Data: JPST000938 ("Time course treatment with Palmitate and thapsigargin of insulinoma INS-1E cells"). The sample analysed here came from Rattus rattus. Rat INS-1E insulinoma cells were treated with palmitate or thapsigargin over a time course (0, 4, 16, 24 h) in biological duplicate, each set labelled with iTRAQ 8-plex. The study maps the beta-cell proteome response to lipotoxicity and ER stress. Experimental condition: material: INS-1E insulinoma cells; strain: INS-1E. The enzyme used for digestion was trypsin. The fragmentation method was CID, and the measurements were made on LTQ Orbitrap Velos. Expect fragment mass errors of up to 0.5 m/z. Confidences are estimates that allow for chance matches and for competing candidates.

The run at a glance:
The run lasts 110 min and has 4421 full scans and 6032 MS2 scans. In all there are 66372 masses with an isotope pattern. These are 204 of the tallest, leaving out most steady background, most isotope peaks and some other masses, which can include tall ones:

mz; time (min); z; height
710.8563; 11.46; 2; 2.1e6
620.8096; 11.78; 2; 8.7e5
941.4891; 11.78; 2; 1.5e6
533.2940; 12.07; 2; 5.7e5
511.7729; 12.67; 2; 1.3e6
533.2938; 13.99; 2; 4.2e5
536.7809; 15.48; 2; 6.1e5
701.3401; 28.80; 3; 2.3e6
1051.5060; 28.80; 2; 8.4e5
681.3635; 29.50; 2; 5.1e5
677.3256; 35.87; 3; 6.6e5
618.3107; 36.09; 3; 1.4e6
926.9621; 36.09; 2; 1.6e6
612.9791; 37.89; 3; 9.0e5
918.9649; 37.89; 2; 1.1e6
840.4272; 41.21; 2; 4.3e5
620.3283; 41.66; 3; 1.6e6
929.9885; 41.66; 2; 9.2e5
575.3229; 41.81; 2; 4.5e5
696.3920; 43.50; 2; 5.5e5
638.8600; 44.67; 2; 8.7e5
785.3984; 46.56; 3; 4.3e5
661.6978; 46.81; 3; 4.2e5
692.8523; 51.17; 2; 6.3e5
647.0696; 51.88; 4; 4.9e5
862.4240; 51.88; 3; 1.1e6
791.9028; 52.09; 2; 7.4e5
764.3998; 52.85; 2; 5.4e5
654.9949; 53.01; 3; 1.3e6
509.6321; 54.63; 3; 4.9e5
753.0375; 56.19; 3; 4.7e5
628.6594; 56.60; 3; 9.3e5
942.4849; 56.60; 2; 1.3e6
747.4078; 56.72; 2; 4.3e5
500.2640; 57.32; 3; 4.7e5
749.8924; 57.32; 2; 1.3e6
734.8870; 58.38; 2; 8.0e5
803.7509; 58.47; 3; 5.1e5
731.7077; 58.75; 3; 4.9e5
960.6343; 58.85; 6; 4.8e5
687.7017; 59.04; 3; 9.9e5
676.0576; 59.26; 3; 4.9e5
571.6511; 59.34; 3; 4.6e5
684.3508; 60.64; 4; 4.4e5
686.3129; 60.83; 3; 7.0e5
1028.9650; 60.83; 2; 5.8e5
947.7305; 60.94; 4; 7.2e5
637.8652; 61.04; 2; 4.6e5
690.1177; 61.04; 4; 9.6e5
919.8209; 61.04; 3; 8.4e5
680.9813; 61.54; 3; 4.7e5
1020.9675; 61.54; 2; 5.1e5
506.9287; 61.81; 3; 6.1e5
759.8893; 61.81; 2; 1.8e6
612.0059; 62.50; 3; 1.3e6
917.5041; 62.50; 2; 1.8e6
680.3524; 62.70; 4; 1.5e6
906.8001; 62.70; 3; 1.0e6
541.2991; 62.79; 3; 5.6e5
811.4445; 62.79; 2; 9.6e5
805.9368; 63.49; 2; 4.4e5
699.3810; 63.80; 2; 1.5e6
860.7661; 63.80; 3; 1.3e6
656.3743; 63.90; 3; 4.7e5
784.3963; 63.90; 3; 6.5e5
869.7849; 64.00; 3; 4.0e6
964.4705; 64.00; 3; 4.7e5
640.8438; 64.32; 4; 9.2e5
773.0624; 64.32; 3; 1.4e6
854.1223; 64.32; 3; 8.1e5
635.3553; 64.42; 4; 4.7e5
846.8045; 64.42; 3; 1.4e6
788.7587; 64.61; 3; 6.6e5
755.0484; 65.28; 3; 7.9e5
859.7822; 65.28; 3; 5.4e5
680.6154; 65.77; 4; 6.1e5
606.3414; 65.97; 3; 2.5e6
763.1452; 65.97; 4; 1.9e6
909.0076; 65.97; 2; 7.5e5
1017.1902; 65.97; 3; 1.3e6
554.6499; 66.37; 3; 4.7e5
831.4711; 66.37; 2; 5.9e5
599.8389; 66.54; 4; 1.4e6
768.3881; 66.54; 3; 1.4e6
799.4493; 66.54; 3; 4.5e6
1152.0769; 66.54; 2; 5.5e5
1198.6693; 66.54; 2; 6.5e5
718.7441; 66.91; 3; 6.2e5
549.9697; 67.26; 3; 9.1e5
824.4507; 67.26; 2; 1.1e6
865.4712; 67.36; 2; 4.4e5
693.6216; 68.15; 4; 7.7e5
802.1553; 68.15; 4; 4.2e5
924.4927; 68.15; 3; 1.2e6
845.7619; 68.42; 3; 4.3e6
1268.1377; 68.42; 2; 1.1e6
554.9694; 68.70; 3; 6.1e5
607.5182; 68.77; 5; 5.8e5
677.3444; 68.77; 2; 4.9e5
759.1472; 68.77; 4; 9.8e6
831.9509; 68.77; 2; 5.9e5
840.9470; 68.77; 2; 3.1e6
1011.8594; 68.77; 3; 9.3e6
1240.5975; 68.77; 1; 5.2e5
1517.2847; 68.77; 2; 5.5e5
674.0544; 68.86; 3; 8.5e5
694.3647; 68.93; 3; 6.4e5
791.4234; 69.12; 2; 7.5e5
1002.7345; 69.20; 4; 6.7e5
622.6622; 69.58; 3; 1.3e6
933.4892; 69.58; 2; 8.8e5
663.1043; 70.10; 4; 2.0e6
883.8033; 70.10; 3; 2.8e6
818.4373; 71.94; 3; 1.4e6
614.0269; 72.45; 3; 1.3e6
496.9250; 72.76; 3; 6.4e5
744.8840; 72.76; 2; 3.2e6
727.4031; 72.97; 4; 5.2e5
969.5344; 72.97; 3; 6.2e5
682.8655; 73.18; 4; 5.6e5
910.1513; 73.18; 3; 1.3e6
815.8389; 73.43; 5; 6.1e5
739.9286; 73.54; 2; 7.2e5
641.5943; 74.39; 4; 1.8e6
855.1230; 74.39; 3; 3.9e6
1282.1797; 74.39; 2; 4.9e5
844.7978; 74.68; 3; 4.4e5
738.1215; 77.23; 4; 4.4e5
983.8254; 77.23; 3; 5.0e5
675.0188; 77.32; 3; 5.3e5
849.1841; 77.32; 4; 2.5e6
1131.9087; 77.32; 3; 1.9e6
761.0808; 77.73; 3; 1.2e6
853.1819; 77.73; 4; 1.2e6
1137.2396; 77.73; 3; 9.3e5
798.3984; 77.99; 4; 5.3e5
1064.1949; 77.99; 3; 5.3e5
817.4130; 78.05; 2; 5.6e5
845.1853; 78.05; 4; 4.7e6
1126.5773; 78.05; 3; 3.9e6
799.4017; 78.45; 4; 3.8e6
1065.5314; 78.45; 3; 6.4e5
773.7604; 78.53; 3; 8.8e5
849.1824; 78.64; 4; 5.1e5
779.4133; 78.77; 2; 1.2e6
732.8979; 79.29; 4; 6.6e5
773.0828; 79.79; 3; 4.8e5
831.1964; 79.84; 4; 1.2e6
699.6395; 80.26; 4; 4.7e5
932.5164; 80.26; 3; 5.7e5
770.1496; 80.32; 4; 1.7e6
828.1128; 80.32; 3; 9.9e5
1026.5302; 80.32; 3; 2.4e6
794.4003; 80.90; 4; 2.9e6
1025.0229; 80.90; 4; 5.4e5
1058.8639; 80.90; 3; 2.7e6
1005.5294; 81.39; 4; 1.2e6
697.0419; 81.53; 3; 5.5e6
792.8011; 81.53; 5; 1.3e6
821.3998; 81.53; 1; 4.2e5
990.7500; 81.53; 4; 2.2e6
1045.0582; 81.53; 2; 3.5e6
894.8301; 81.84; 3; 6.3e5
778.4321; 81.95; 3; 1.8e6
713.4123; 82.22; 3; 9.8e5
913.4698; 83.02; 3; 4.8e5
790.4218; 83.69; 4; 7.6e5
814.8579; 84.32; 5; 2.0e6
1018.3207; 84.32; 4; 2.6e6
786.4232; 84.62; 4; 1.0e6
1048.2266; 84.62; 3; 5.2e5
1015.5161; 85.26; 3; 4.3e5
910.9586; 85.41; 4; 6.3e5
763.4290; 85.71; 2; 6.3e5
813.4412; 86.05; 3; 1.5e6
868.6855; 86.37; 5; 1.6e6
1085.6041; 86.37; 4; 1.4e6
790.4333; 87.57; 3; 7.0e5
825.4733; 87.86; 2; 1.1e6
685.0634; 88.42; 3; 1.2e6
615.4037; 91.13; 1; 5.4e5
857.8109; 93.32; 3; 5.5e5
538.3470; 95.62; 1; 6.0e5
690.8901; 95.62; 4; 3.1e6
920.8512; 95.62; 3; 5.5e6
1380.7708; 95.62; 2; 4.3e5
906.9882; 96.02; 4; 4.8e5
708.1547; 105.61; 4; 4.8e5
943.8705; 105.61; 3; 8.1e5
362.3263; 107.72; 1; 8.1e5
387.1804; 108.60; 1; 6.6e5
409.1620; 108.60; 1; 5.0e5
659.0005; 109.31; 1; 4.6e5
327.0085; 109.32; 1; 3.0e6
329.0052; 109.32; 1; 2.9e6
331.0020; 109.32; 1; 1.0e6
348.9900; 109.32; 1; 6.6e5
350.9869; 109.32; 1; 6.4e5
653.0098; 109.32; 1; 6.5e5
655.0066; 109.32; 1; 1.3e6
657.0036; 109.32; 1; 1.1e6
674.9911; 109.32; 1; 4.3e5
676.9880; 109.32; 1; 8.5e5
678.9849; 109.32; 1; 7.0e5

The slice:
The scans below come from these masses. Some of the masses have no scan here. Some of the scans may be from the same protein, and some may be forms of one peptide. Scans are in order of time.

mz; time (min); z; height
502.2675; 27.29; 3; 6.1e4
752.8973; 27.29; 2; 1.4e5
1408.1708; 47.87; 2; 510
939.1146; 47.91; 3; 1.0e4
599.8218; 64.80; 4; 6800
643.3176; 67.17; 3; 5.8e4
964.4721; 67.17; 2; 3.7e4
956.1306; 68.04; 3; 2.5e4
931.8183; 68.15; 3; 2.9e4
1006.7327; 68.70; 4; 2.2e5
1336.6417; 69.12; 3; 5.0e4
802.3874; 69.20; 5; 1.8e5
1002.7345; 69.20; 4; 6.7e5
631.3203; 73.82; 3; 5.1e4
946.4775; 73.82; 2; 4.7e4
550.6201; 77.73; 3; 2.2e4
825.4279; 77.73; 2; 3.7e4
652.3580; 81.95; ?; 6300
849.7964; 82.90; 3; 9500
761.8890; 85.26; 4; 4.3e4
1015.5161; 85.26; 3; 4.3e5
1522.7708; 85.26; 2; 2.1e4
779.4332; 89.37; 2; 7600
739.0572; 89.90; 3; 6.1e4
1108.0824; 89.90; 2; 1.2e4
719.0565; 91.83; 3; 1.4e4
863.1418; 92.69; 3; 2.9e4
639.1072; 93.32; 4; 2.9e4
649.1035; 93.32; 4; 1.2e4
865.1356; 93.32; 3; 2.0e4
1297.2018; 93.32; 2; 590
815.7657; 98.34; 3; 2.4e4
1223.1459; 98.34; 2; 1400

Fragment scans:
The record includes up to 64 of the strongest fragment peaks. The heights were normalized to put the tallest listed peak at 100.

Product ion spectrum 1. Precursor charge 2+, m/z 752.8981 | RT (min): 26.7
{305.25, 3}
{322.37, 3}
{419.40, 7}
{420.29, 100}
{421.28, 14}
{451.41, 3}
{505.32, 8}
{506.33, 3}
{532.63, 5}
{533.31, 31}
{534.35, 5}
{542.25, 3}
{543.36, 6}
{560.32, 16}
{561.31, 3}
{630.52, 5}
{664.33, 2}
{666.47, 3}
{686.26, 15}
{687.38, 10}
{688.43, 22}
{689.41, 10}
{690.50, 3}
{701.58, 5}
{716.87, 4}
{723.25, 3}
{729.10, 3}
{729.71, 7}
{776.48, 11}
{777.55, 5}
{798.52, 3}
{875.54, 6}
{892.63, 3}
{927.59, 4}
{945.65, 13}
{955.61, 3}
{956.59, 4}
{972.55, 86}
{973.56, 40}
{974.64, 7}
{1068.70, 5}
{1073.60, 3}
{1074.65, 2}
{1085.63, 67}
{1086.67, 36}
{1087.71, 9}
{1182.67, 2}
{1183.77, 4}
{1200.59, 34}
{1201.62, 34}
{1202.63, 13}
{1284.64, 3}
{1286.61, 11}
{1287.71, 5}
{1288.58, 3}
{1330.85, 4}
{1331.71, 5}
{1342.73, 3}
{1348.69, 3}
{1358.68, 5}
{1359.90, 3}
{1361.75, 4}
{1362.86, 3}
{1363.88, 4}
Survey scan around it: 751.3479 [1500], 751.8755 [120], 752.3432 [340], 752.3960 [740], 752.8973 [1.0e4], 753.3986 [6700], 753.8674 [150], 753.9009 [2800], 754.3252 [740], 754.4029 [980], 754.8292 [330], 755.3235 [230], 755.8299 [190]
ID: [+304.2054]-DLPVSEQQER, probability 99%
From: 26S proteasome non-ATPase regulatory subunit 13 (Psmd13, B0BN93, Rattus norvegicus)
Assigned peaks:
- 420.29: b1
- 421.28: b1 iso1
- 505.32: a2
- 533.31: b2
- 534.35: b2 iso1
- 542.25: y4-H2O
- 560.32: y4
- 561.31: y4 iso1
- 630.52: b3
- 689.41: y5
- 690.50: y5 iso1
- 701.58: a4
- 776.48: y6
- 777.55: y6 iso1
- 798.52: b5-H2O
- 875.54: y7
- 927.59: b6-H2O
- 945.65: b6
- 955.61: y8-NH3
- 972.55: y8
- 973.56: y8 iso1
- 1068.70: y9-NH3
- 1073.60: b7
- 1074.65: b7 iso1
- 1085.63: y9
- 1086.67: y9 iso1
- 1183.77: b8-H2O
- 1330.85: b9

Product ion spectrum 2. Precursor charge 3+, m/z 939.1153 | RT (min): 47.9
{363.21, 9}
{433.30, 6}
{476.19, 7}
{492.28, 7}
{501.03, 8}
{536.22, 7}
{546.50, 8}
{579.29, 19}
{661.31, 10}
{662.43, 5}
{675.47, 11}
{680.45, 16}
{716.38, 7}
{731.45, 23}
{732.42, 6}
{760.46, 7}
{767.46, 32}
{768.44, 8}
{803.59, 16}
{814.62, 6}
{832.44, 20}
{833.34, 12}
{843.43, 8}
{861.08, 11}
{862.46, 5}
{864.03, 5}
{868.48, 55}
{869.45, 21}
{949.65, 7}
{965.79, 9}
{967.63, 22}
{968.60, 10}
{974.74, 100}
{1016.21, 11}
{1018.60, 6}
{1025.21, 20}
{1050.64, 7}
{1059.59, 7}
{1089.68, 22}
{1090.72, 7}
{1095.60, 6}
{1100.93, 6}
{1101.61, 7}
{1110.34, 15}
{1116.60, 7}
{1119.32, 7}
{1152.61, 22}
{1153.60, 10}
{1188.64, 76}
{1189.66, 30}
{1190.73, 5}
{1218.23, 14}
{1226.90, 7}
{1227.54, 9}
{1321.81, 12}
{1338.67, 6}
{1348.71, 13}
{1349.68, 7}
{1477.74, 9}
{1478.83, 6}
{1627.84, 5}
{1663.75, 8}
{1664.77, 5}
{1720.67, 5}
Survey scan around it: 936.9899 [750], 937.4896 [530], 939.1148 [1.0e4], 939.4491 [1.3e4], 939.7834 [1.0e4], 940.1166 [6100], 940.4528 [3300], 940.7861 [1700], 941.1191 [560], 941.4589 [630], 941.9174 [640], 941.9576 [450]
ID: [+304.2054]-QLEQQSAVC[+57.0215]EGEGQVTSTSESTR, probability 99%
From: STE20-like serine/threonine-protein kinase (Slk, O08815, Rattus norvegicus)
Assigned peaks:
- 363.21: y3
- 433.30: b1
- 492.28: y4
- 546.50: b2
- 579.29: y5
- 675.47: b3
- 680.45: y6
- 767.46: y7
- 768.44: y7 iso1
- 803.59: b4
- 814.62: y15++
- 832.44: b12++
- 861.08: b13++
- 864.03: y16++
- 868.48: y8
- 869.45: y8 iso1
- 965.79: b15-H2O++
- 967.63: y9
- 968.60: y9 iso1
- 974.74: b15++
- 1016.21: b16-H2O++
- 1018.60: b6
- 1025.21: b16++
- 1059.59: b17-H2O++
- 1089.68: b7
- 1090.72: b7 iso1
- 1095.60: y10
- 1110.34: b18-H2O++
- 1119.32: b18++
- 1152.61: y11
- 1153.60: y11 iso1
- 1188.64: b8
- 1189.66: b8 iso1
- 1218.23: b20-H2O++
- 1227.54: b20++
- 1338.67: y13
- 1348.71: b9
- 1349.68: b9 iso1
- 1477.74: b10
- 1478.83: b10 iso1
- 1627.84: y15
- 1663.75: b12
- 1664.77: b12 iso1

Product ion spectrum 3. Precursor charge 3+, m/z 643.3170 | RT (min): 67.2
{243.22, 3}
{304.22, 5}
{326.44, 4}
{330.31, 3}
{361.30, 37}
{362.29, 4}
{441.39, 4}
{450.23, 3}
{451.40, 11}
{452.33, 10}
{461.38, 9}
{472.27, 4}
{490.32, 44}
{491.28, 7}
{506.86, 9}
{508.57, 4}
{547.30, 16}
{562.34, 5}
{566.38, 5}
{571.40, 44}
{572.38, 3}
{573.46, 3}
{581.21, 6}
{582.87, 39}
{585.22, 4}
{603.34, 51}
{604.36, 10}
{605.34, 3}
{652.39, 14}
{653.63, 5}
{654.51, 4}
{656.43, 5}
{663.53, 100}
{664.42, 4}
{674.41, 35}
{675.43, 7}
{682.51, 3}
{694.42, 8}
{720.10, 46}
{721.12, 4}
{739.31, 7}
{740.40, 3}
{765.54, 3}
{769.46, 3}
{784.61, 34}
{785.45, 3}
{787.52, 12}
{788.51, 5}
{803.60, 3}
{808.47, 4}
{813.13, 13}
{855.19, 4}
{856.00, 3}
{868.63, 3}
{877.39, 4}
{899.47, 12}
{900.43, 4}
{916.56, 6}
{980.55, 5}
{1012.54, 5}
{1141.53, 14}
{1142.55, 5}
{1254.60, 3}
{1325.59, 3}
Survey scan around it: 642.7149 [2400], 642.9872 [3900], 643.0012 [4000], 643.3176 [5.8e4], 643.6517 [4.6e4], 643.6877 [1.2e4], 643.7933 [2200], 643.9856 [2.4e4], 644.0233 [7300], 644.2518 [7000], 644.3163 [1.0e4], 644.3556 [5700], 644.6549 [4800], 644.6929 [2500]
ID: [+304.2054]-M[+15.9949]EASC[+57.0215]LELALEGER, probability 99%
From: G-protein-signaling modulator 1 (Gpsm1, Q9R080, Rattus norvegicus)
Assigned peaks:
- 304.22: y2
- 361.30: y3
- 362.29: y3 iso1
- 472.27: y4-H2O
- 490.32: y4
- 491.28: y4 iso1
- 562.34: b7-H2O++
- 571.40: b7++
- 581.21: b2
- 603.34: y5
- 604.36: y5 iso1
- 652.39: b3
- 656.43: y6-H2O
- 663.53: b9++
- 674.41: y6
- 675.43: y6 iso1
- 720.10: b10++
- 769.46: y7-H2O
- 784.61: b11++
- 787.52: y7
- 788.51: y7 iso1
- 813.13: b12++
- 899.47: b5
- 900.43: b5 iso1
- 916.56: y8
- 1012.54: b6
- 1141.53: b7
- 1142.55: b7 iso1
- 1254.60: b8
- 1325.59: b9

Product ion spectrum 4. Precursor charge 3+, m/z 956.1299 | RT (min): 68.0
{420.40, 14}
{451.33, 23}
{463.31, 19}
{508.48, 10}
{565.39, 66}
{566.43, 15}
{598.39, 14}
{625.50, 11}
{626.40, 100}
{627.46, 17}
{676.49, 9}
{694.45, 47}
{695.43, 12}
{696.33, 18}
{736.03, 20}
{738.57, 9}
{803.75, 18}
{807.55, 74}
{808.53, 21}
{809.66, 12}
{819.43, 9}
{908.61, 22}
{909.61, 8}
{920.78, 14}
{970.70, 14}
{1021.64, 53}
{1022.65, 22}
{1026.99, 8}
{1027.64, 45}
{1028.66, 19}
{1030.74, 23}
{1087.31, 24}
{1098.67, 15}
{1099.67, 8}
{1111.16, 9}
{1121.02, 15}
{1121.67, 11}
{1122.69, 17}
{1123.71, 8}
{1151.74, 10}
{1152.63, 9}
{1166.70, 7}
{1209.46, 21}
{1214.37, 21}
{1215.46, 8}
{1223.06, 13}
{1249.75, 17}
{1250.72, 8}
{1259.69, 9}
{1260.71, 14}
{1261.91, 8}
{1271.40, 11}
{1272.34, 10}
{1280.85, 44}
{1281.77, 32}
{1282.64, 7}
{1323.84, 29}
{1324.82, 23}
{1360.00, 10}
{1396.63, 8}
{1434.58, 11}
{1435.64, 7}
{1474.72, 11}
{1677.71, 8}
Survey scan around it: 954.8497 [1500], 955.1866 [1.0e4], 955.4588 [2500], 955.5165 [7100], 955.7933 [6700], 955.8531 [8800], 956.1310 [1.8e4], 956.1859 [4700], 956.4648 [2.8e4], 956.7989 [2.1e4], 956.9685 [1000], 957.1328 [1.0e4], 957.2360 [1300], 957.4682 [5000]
ID: [+304.2054]-SAYPGQITSNM[+15.9949]FC[+47.9847]AGYLEGGK[+304.2054], probability 90%
From: Serine protease 1 (PRSS1, P00760, Bos taurus), a common contaminant
Assigned peaks:
- 451.33: y1
- 463.31: b2
- 508.48: y2
- 565.39: y3
- 566.43: y3 iso1
- 598.39: a3
- 625.50: y9++
- 626.40: b3
- 627.46: b3 iso1
- 676.49: y4-H2O
- 694.45: y4
- 695.43: y4 iso1
- 736.03: b11++
- 807.55: y5
- 808.53: y5 iso1
- 908.61: b6
- 909.61: b6 iso1
- 920.78: b14++
- 970.70: y6
- 1021.64: b7
- 1022.65: b7 iso1
- 1027.64: y7
- 1028.66: y7 iso1
- 1030.74: b16++
- 1087.31: b17++
- 1098.67: y8
- 1099.67: y8 iso1
- 1121.02: y18++
- 1122.69: b8
- 1123.71: b8 iso1
- 1151.74: b18++
- 1249.75: y9
- 1250.72: y9 iso1
- 1323.84: b10
- 1324.82: b10 iso1
- 1396.63: y10

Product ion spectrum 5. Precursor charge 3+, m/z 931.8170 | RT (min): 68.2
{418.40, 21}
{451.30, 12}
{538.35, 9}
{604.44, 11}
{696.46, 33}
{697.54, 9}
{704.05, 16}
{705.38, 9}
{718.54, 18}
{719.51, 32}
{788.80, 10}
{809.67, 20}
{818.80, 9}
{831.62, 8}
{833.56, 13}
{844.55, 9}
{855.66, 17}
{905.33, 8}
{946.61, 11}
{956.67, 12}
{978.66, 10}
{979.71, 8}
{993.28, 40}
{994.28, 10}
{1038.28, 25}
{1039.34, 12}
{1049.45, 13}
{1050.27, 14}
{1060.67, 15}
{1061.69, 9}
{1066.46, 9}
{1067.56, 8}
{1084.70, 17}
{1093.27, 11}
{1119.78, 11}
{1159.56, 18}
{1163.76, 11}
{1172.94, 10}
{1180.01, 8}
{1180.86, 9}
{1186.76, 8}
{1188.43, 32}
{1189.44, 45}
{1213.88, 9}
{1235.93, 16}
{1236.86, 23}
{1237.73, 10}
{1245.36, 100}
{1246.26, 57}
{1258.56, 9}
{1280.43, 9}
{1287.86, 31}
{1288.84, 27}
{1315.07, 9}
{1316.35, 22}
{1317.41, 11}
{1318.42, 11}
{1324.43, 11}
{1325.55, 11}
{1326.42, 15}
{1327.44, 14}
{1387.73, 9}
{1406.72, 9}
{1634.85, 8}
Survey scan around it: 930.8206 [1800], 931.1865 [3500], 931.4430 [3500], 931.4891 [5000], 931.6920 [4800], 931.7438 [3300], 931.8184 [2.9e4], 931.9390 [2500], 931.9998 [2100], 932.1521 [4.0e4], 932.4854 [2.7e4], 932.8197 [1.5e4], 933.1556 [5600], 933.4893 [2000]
ID: unknown

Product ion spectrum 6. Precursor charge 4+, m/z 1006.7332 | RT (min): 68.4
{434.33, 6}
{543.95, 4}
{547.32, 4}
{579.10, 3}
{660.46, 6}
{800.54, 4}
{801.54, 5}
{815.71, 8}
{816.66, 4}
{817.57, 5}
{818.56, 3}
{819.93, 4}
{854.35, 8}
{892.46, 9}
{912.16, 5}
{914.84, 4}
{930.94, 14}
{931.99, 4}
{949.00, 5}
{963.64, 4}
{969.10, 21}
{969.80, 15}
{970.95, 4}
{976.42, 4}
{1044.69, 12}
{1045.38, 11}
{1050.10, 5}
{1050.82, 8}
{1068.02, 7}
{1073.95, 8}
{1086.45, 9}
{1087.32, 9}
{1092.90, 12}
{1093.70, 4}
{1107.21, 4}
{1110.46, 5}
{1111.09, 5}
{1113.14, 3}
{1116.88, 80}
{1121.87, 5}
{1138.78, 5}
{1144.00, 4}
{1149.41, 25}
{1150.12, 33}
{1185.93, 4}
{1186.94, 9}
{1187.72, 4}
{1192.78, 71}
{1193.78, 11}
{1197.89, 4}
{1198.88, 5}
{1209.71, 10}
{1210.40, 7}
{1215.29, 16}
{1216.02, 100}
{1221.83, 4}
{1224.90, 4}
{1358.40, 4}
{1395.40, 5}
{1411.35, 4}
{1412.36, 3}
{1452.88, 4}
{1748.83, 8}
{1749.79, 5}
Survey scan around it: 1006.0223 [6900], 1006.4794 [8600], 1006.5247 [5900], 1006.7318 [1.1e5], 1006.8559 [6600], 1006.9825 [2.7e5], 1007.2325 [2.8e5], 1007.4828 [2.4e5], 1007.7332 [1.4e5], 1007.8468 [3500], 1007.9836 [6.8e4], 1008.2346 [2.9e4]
ID: [+304.2054]-EILGTAQSVGC[+57.0215]NVDGRHPHDIIDDINSGAVEC[+57.0215]P[+15.9949]AS, probability 60%
From: Large ribosomal subunit protein uL11 (Rpl12, P23358, Rattus norvegicus), if the peptide is right
Assigned peaks:
- 434.33: b1
- 547.32: b2
- 579.10: y5
- 660.46: b3
- 800.54: b5-H2O
- 892.46: b22+++
- 914.84: y17++
- 930.94: b23+++
- 963.64: y18++
- 969.10: b24+++
- 1044.69: b26+++
- 1050.10: b17++
- 1073.95: b27+++
- 1092.90: b28+++
- 1138.78: y21++
- 1149.41: b30+++
- 1216.02: b20-H2O++ or b20-NH3++
- 1224.90: b20++
- 1395.40: b23++
- 1411.35: y26++
- 1452.88: b24++
- 1748.83: b14
- 1749.79: b14 iso1

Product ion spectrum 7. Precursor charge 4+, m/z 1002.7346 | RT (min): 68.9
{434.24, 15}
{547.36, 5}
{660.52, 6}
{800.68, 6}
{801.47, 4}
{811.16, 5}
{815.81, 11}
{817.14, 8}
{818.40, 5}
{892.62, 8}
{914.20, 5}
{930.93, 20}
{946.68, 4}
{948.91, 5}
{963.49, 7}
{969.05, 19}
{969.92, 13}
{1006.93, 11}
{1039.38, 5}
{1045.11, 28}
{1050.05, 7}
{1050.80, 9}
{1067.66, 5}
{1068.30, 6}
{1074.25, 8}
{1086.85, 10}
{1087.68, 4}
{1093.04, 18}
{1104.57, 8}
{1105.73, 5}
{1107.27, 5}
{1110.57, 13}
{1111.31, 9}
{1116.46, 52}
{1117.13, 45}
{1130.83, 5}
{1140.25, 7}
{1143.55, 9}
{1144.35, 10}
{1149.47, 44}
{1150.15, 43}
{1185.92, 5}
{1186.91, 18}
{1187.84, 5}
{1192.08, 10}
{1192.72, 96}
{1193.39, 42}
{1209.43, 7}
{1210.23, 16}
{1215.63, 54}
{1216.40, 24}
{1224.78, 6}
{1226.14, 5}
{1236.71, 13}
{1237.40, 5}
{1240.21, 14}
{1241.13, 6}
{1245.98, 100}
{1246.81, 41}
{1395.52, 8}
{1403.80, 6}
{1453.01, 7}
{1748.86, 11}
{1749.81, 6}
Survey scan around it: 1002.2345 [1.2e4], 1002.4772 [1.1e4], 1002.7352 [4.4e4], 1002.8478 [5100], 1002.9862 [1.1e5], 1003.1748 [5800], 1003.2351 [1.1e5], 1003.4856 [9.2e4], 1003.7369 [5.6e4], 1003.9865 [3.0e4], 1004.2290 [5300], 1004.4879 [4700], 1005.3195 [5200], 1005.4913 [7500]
ID: [+304.2054]-EILGTAQSVGC[+57.0215]NVDGRHPHDIIDDINSGAVEC[+57.0215]PAS, probability 99%
From: Large ribosomal subunit protein uL11 (Rpl12, P23358, Rattus norvegicus)
Assigned peaks:
- 434.24: y4 or b1
- 547.36: b2
- 660.52: b3
- 818.40: b5
- 969.05: y27+++ or b24+++
- 1006.93: b25+++
- 1050.05: b17++
- 1104.57: y11 or b8
- 1116.46: b29+++
- 1117.13: y32+++
- 1130.83: y21++
- 1149.47: b30+++
- 1192.72: b31+++ or y34+++
- 1215.63: b20-H2O++
- 1224.78: b20++
- 1245.98: b32+++
- 1395.52: b23++
- 1748.86: b14
- 1749.81: b14 iso1

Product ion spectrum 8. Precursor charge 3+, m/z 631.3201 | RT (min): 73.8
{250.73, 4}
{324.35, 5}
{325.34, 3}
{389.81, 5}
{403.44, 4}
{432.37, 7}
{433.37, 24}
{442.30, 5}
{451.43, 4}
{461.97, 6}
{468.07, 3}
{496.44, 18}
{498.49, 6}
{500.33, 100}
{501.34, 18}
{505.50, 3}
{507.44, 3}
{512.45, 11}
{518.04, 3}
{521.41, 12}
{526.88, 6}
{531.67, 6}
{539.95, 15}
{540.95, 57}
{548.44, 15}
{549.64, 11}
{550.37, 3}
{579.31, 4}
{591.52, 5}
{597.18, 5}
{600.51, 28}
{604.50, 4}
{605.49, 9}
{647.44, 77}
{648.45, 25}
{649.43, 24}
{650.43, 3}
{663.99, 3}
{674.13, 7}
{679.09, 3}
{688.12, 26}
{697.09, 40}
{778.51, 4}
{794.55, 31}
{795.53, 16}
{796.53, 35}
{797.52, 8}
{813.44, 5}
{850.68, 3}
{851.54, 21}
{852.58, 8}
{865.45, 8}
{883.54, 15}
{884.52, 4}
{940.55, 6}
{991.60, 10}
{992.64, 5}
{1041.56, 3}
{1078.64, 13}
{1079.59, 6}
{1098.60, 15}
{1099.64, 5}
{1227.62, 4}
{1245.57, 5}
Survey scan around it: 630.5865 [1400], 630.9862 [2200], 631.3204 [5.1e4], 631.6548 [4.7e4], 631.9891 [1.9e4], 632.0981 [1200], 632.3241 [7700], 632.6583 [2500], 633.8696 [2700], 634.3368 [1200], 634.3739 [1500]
ID: [+304.2054]-QDTFSGTGFFPLDR, probability 99%
From: Ubiquitin carboxyl-terminal hydrolase 15 (Usp15, Q9R085, Rattus norvegicus)
Assigned peaks:
- 250.73: y4++
- 324.35: y5++
- 403.44: y3
- 433.37: b1
- 496.44: y9-H2O++
- 500.33: y4
- 501.34: y4 iso1
- 505.50: y9++
- 512.45: b7-H2O++
- 521.41: b7++
- 539.95: y10-H2O++
- 540.95: b8-H2O++
- 548.44: b2
- 647.44: y5
- 648.45: y5 iso1
- 688.12: b10-H2O++
- 697.09: b10++
- 778.51: b4-H2O
- 794.55: y6
- 795.53: y6 iso1
- 796.53: b4
- 797.52: b4 iso1
- 851.54: y7
- 852.58: y7 iso1
- 865.45: b5-H2O
- 883.54: b5
- 884.52: b5 iso1
- 940.55: b6
- 991.60: y9-H2O
- 992.64: y9-H2O iso1
- 1041.56: b7
- 1078.64: y10-H2O
- 1098.60: b8
- 1099.64: b8 iso1
- 1245.57: b9

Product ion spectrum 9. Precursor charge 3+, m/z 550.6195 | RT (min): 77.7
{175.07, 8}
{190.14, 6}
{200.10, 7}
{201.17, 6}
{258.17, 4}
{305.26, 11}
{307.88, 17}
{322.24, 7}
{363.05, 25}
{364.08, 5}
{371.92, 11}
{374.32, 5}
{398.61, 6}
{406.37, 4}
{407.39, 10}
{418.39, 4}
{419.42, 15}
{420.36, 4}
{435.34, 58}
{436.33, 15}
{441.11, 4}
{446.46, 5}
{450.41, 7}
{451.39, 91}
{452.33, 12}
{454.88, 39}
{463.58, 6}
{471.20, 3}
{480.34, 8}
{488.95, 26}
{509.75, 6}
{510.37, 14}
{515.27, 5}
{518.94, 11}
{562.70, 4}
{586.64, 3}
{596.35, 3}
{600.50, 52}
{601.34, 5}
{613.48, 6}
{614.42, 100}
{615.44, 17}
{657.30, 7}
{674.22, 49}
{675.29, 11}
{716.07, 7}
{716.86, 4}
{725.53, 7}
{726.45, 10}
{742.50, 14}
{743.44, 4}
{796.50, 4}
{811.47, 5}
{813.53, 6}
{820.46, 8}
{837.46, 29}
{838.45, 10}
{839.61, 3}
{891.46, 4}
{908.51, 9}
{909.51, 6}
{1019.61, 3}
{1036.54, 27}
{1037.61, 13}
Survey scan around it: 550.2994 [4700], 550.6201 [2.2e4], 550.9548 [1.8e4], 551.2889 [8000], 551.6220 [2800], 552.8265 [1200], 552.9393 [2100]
ID: [+304.2054]-GESMAGAAGM[+31.9898]K[+304.2054], probability 90%
From: Kinesin light chain 3 (Klc3, Q68G30, Rattus norvegicus)
Assigned peaks:
- 307.88: y2++
- 371.92: y4++
- 407.39: y5++
- 419.42: b6++
- 435.34: y6++
- 451.39: y1
- 452.33: y1 iso1
- 454.88: b7++
- 518.94: b9++
- 596.35: y2-H2O
- 600.50: b10++
- 614.42: y2
- 615.44: y2 iso1
- 725.53: y4-NH3
- 742.50: y4
- 743.44: y4 iso1
- 796.50: y5-NH3
- 813.53: y5
- 837.46: b6
- 838.45: b6 iso1
- 908.51: b7
- 909.51: b7 iso1
- 1036.54: b9
- 1037.61: b9 iso1

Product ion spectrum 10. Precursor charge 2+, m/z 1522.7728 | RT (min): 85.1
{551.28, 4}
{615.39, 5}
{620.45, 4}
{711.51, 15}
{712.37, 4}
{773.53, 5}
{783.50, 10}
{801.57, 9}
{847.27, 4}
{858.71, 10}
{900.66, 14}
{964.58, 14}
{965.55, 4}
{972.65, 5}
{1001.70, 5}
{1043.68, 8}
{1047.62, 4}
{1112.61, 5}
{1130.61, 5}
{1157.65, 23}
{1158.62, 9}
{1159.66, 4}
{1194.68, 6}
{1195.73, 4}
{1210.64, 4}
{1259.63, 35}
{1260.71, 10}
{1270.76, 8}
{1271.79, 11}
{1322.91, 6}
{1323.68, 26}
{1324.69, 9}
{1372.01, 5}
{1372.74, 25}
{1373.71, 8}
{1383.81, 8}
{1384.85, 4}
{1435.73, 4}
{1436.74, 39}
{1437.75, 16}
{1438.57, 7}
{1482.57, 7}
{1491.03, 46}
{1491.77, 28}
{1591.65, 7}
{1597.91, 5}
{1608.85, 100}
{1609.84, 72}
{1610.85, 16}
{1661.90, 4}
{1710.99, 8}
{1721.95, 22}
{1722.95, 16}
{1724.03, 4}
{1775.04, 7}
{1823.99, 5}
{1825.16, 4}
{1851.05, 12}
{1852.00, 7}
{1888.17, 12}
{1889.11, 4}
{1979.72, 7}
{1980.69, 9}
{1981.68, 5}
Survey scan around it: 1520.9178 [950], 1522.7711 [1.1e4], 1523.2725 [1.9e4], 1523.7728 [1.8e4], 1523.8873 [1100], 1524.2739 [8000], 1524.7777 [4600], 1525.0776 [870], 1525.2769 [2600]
ID: [+304.2054]-M[+15.9949]YSYVTEELPQLINANFPVDPQR, probability 99%
From: S-formylglutathione hydrolase (Esd, B0BNE5, Rattus norvegicus)
Assigned peaks:
- 615.39: b2
- 711.51: y6
- 712.37: y6 iso1
- 858.71: y7
- 964.58: b5
- 965.55: b5 iso1
- 972.65: y8
- 1043.68: y9
- 1047.62: b6-H2O
- 1157.65: y10
- 1158.62: y10 iso1
- 1194.68: b7
- 1195.73: b7 iso1
- 1270.76: y11
- 1323.68: b8
- 1324.69: b8 iso1
- 1383.81: y12
- 1384.85: y12 iso1
- 1436.74: b9
- 1437.75: b9 iso1
- 1608.85: y14
- 1609.84: y14 iso1
- 1661.90: b11
- 1721.95: y15
- 1722.95: y15 iso1
- 1775.04: b12
- 1851.05: y16
- 1852.00: y16 iso1
- 1888.17: b13
- 1889.11: b13 iso1

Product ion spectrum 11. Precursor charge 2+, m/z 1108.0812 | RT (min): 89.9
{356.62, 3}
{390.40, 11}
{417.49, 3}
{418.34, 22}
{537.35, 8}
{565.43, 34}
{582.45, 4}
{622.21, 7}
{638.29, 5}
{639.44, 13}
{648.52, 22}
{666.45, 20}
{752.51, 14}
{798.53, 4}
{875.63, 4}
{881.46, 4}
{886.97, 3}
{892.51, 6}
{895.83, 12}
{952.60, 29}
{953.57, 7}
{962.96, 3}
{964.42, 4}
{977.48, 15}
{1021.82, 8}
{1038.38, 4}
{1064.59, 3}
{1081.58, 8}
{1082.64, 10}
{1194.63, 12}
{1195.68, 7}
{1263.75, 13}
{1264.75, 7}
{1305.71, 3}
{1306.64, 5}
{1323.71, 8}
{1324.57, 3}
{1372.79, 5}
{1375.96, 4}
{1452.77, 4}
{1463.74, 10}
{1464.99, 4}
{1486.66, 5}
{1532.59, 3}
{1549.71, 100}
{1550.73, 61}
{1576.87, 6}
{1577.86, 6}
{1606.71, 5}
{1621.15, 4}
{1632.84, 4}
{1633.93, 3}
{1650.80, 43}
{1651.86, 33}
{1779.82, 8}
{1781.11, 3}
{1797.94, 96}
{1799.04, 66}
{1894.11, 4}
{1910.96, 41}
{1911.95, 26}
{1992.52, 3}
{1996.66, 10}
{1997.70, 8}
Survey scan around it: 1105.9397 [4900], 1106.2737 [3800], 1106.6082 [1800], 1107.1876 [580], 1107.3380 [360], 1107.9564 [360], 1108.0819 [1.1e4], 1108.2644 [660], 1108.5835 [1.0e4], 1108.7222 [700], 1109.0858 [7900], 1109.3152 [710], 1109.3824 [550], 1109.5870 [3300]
ID: [+304.2054]-IFTPEELEAEIGRYPF, probability 99%
From: Heat shock 70 kDa protein 13 (Hspa13, O35162, Rattus norvegicus)
Assigned peaks:
- 390.40: a1
- 418.34: b1
- 537.35: a2
- 565.43: b2
- 582.45: y4
- 639.44: y5
- 648.52: b3-H2O
- 666.45: b3
- 752.51: y6
- 881.46: y7
- 892.51: b5
- 895.83: b13++
- 952.60: y8
- 953.57: y8 iso1
- 977.48: b14++
- 1064.59: y9-NH3
- 1081.58: y9
- 1194.63: y10
- 1195.68: y10 iso1
- 1263.75: b8
- 1264.75: b8 iso1
- 1305.71: y11-H2O
- 1306.64: y11-NH3
- 1323.71: y11
- 1324.57: y11 iso1
- 1452.77: y12
- 1463.74: b10
- 1549.71: y13
- 1550.73: y13 iso1
- 1576.87: b11
- 1577.86: b11 iso1
- 1632.84: y14-H2O
- 1650.80: y14
- 1651.86: y14 iso1
- 1779.82: y15-H2O
- 1797.94: y15
- 1799.04: y15 iso1

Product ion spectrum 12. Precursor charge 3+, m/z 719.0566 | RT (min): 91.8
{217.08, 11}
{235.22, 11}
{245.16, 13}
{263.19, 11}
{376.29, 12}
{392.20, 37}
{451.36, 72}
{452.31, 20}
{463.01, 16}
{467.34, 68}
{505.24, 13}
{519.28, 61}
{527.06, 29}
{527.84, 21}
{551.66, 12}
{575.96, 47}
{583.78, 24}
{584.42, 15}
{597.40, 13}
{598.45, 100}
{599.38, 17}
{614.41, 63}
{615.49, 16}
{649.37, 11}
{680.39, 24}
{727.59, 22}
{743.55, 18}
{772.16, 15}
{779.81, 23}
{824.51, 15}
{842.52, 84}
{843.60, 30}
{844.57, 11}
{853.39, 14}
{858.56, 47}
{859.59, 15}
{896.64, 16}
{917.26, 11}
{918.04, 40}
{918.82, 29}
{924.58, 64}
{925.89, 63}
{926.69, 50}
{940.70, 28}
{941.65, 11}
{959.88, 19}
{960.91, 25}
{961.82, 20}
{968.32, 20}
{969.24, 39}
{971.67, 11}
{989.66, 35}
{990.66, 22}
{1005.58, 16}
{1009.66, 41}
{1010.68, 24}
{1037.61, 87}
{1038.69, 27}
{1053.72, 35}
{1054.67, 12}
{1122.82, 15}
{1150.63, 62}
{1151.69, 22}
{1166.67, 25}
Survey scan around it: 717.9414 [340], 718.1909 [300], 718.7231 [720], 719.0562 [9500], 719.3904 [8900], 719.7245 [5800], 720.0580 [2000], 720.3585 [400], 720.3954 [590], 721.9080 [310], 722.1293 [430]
ID: no peptide assigned

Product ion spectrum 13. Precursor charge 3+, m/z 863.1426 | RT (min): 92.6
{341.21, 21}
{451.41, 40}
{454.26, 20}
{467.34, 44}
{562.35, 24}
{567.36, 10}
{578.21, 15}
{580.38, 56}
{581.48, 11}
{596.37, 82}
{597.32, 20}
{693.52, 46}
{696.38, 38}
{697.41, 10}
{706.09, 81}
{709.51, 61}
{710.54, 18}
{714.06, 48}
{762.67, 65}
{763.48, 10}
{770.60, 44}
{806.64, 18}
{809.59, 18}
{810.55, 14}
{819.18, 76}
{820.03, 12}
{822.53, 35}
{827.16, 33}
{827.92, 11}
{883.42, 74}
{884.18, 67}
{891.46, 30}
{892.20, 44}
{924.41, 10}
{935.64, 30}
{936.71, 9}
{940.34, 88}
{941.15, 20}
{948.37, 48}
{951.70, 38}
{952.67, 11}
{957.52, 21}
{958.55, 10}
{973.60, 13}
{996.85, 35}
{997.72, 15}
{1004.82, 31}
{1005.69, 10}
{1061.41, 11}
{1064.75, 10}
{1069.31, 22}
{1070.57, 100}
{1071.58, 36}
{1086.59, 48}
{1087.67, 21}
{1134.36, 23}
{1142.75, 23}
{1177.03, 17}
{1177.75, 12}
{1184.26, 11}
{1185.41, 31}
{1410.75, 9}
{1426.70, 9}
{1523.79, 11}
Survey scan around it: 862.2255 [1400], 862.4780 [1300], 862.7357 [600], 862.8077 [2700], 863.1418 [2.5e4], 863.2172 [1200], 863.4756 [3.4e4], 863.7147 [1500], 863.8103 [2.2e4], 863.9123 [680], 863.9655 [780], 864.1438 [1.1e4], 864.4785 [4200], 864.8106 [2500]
ID: no reliable match

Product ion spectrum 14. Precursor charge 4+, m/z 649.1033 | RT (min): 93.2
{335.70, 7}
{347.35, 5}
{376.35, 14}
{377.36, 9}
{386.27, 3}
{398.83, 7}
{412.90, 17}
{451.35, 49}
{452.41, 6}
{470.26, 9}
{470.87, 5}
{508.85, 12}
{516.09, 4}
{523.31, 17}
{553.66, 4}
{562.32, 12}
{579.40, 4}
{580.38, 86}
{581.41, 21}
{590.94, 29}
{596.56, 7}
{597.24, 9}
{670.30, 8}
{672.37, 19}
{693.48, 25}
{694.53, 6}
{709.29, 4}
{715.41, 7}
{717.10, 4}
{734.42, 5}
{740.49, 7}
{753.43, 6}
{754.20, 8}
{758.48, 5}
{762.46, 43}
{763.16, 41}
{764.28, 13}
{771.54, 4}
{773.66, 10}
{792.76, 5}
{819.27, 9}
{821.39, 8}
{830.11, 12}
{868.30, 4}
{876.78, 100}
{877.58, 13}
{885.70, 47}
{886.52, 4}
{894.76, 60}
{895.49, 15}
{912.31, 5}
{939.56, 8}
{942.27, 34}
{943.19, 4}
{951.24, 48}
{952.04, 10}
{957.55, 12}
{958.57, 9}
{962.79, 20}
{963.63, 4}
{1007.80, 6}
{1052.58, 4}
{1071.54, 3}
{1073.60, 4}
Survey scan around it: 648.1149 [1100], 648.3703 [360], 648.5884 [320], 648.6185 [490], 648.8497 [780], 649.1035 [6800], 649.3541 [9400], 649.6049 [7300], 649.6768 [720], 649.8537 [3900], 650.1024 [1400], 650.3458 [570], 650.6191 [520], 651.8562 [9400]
ID: [+304.2054]-AFM[+15.9949]TADLPNELIELLEK[+304.2054] with a sodium ion in place of a proton (+21.982 Da) (unlocalised), probability 90%
From: Clathrin heavy chain 1 (Cltc, P11442, Rattus norvegicus)
Assigned peaks:
- 347.35: y3++
- 376.35: b1
- 451.35: y1
- 452.41: y1 iso1
- 523.31: b2
- 562.32: y2-H2O
- 580.38: y2
- 581.41: y2 iso1
- 670.30: b3
- 693.48: y3
- 694.53: y3 iso1
- 762.46: y10++ or b11++
- 771.54: b4
- 819.27: y11++ or b12++
- 876.78: y12++
- 885.70: b13-H2O++
- 894.76: b13++
- 942.27: b14-H2O++
- 951.24: b14++
- 957.55: y5
- 962.79: y14++

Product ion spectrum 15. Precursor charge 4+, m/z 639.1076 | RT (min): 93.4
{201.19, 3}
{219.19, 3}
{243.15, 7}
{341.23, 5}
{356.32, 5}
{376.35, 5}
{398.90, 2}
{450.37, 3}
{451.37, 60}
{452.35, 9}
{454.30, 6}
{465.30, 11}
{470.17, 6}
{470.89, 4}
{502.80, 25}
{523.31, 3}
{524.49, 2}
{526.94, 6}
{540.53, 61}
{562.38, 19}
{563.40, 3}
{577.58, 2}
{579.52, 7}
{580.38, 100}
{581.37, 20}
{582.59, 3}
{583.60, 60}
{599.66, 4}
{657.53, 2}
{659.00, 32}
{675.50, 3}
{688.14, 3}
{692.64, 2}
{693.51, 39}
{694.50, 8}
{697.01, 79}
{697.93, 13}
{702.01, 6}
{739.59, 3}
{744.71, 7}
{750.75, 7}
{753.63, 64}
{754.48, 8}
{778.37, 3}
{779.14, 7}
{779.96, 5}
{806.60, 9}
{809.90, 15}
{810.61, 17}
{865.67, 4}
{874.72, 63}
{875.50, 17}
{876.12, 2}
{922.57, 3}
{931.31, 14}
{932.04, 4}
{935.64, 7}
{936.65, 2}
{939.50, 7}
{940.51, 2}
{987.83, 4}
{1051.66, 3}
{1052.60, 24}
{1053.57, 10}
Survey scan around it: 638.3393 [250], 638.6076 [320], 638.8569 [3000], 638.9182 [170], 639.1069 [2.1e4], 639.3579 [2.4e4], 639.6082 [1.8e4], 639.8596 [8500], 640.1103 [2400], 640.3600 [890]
Compared with scan 14, the neutral mass is about 39.98 Da lighter. The peaks in common include scan 14's b1, b2, y1, y2 and y3. Shifted by that mass, divided by the ion's charge: that scan's b13++ to 874.72, b14++ to 931.31.
ID: [+304.2054]-AFM[+15.9949]TAD[-18.0106]LPNELIELLEK[+304.2054], probability 70% / [+304.2054]-AFM[+15.9949]T[-18.0106]ADLPNELIELLEK[+304.2054], probability 15%
Too few site-determining ions to place the modification firmly.
From: Clathrin heavy chain 1 (Cltc, P11442, Rattus norvegicus)
Assigned peaks for the first candidate:
- 376.35: b1
- 451.37: y1
- 452.35: y1 iso1
- 523.31: b2
- 562.38: y2-H2O
- 580.38: y2
- 581.37: y2 iso1
- 675.50: y3-H2O
- 693.51: y3
- 694.50: y3 iso1
- 697.01: b10++
- 753.63: b11++
- 806.60: y4
- 809.90: b12++
- 874.72: b13++
- 931.31: b14++
- 935.64: y5
- 936.65: y5 iso1
- 939.50: b6
- 940.51: b6 iso1
- 1052.60: b7
- 1053.57: b7 iso1

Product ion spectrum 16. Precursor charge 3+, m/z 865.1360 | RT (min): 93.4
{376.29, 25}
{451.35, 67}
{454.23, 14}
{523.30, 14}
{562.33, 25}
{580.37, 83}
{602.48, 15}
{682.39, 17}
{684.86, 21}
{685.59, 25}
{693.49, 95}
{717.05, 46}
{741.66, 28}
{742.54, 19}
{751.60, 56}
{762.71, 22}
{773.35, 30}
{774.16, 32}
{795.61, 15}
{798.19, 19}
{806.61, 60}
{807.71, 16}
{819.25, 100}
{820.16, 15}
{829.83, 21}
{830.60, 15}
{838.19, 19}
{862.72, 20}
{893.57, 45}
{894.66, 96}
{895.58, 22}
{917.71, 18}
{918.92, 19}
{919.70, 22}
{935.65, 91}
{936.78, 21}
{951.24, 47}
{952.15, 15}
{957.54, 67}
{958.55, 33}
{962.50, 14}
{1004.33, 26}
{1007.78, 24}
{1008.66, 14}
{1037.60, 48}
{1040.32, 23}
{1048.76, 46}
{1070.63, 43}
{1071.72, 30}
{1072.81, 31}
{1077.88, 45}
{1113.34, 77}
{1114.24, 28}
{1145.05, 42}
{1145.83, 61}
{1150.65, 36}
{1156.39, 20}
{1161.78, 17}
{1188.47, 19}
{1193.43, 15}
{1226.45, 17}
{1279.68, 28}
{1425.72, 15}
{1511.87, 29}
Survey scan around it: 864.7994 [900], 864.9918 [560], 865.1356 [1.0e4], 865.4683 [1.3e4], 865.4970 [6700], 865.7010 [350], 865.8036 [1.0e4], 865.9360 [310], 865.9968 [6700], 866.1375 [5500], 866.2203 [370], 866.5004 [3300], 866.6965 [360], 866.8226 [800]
Same neutral mass as scan 14, at another charge and at about the same time. A modification may sit on another residue here, which would move the fragments between the two sites. Recurring here: scan 14's b1, b2, b13++, b14++, y1, y2, y3 and y14++.
ID: [+304.2054]-AFM[+15.9949]TADLPNELIELLEK[+304.2054] and a sodium ion in place of a proton (+21.982 Da), position not fixed by the fragments, probability 90%
From: Clathrin heavy chain 1 (Cltc, P11442, Rattus norvegicus)
Assigned peaks:
- 376.29: b1
- 451.35: y1
- 523.30: b2
- 562.33: y2-H2O
- 580.37: y2
- 693.49: y3
- 717.05: b10++
- 762.71: y10++
- 773.35: b11++
- 806.61: y4
- 807.71: y4 iso1
- 819.25: y11++
- 894.66: b13++
- 917.71: y5-H2O
- 935.65: y5
- 936.78: y5 iso1
- 951.24: b14++
- 957.54: b6
- 958.55: b6 iso1
- 962.50: y14++
- 1007.78: b15++
- 1048.76: y6
- 1070.63: b7
- 1071.72: b7 iso1
- 1161.78: y7

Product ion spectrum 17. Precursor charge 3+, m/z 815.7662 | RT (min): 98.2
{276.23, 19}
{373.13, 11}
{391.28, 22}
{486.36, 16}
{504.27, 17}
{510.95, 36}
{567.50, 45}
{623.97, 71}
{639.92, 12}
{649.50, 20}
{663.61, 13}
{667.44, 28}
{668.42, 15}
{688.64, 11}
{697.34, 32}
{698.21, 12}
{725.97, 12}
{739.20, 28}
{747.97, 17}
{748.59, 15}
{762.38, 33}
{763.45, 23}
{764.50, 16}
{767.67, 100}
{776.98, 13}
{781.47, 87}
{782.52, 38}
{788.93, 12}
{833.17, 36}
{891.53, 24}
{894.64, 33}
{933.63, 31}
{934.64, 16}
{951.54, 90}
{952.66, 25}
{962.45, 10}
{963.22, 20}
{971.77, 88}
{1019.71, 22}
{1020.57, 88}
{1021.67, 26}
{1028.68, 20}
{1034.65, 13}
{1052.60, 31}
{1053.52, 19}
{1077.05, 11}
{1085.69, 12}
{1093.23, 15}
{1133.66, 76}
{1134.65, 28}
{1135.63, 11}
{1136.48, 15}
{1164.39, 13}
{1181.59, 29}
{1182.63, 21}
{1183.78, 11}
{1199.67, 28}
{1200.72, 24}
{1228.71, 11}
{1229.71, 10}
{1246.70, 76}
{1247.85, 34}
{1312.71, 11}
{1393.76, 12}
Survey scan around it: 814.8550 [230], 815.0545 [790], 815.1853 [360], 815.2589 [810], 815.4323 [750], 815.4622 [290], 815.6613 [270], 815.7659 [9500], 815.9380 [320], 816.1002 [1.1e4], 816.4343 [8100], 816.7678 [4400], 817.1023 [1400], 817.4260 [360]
ID: [+304.2054]-SGLTVEELIM[+15.9949]TGINYLDTR, probability 99%
From: Outer dynein arm-docking complex subunit 4 (Odad4, A6HJ41, Rattus norvegicus)
Assigned peaks:
- 276.23: y2
- 391.28: y3
- 486.36: y4-H2O
- 504.27: y4
- 510.95: b7++
- 567.50: b8++
- 623.97: b9++
- 667.44: y5
- 668.42: y5 iso1
- 688.64: b10-H2O++
- 697.34: b10++
- 739.20: b11-H2O++
- 747.97: b11++
- 762.38: b5
- 767.67: b12-H2O++
- 781.47: y6
- 782.52: y6 iso1
- 833.17: b13++
- 891.53: b6
- 894.64: y7
- 951.54: y8
- 952.66: y8 iso1
- 971.77: b15++
- 1020.57: b7
- 1021.67: b7 iso1
- 1052.60: y9
- 1053.52: y9 iso1
- 1085.69: b17++
- 1133.66: b8
- 1134.65: b8 iso1
- 1136.48: b18++
- 1181.59: y10-H2O
- 1182.63: y10-H2O iso1
- 1199.67: y10
- 1200.72: y10 iso1
- 1246.70: b9
- 1247.85: b9 iso1
- 1312.71: y11
- 1393.76: b10

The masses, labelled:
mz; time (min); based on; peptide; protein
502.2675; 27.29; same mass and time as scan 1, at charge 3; [+304.2054]-DLPVSEQQER; Psmd13
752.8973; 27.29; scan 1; [+304.2054]-DLPVSEQQER; Psmd13
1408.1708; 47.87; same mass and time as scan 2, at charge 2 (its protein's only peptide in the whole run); [+304.2054]-QLEQQSAVC[+57.0215]EGEGQVTSTSESTR; Slk (rests on one peptide)
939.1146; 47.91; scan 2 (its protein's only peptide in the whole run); [+304.2054]-QLEQQSAVC[+57.0215]EGEGQVTSTSESTR; Slk (rests on one peptide)
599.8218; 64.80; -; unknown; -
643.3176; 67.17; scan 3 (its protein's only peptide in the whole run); [+304.2054]-M[+15.9949]EASC[+57.0215]LELALEGER; Gpsm1 (rests on one peptide)
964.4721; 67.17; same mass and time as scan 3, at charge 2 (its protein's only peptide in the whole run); [+304.2054]-M[+15.9949]EASC[+57.0215]LELALEGER; Gpsm1 (rests on one peptide)
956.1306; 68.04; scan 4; [+304.2054]-SAYPGQITSNM[+15.9949]FC[+47.9847]AGYLEGGK[+304.2054]; PRSS1 of Bos taurus, a contaminant
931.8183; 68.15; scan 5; unknown; -
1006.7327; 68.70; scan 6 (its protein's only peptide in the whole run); [+304.2054]-EILGTAQSVGC[+57.0215]NVDGRHPHDIIDDINSGAVEC[+57.0215]P[+15.9949]AS (uncertain); Rpl12, if the peptide is right (rests on one peptide)
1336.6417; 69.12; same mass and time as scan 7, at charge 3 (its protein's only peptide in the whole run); [+304.2054]-EILGTAQSVGC[+57.0215]NVDGRHPHDIIDDINSGAVEC[+57.0215]PAS; Rpl12 (rests on one peptide)
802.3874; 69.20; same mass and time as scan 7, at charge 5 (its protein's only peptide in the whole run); [+304.2054]-EILGTAQSVGC[+57.0215]NVDGRHPHDIIDDINSGAVEC[+57.0215]PAS; Rpl12 (rests on one peptide)
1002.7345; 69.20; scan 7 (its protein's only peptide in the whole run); [+304.2054]-EILGTAQSVGC[+57.0215]NVDGRHPHDIIDDINSGAVEC[+57.0215]PAS; Rpl12 (rests on one peptide)
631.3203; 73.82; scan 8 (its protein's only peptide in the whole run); [+304.2054]-QDTFSGTGFFPLDR; Usp15 (rests on one peptide)
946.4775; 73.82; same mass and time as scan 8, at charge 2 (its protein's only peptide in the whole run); [+304.2054]-QDTFSGTGFFPLDR; Usp15 (rests on one peptide)
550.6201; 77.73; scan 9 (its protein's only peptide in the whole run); [+304.2054]-GESMAGAAGM[+31.9898]K[+304.2054]; Klc3 (rests on one peptide)
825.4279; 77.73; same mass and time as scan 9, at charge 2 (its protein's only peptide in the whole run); [+304.2054]-GESMAGAAGM[+31.9898]K[+304.2054]; Klc3 (rests on one peptide)
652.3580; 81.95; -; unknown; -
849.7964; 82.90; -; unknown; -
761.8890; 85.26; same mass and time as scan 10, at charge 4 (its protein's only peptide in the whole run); [+304.2054]-M[+15.9949]YSYVTEELPQLINANFPVDPQR; Esd (rests on one peptide)
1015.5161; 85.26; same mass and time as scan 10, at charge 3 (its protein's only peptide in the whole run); [+304.2054]-M[+15.9949]YSYVTEELPQLINANFPVDPQR; Esd (rests on one peptide)
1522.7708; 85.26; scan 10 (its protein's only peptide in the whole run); [+304.2054]-M[+15.9949]YSYVTEELPQLINANFPVDPQR; Esd (rests on one peptide)
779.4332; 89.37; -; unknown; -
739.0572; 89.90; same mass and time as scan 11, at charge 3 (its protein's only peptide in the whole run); [+304.2054]-IFTPEELEAEIGRYPF; Hspa13 (rests on one peptide)
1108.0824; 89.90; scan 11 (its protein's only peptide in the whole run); [+304.2054]-IFTPEELEAEIGRYPF; Hspa13 (rests on one peptide)
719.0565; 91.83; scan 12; unknown; -
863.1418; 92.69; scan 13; unknown; -
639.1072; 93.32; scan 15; [+304.2054]-AFM[+15.9949]TAD[-18.0106]LPNELIELLEK[+304.2054] (site uncertain); Cltc
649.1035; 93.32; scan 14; [+304.2054]-AFM[+15.9949]TADLPNELIELLEK[+304.2054] plus a sodium ion in place of a proton (+21.982 Da), site not determined; Cltc
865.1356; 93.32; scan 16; [+304.2054]-AFM[+15.9949]TADLPNELIELLEK[+304.2054], carrying a sodium ion in place of a proton (+21.982 Da) at an undetermined site; Cltc
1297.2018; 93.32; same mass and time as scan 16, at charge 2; [+304.2054]-AFM[+15.9949]TADLPNELIELLEK[+304.2054] + a sodium ion in place of a proton (+21.982 Da) (site open); Cltc
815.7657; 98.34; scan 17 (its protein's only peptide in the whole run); [+304.2054]-SGLTVEELIM[+15.9949]TGINYLDTR; Odad4 (rests on one peptide)
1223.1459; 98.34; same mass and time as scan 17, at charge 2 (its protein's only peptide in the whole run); [+304.2054]-SGLTVEELIM[+15.9949]TGINYLDTR; Odad4 (rests on one peptide)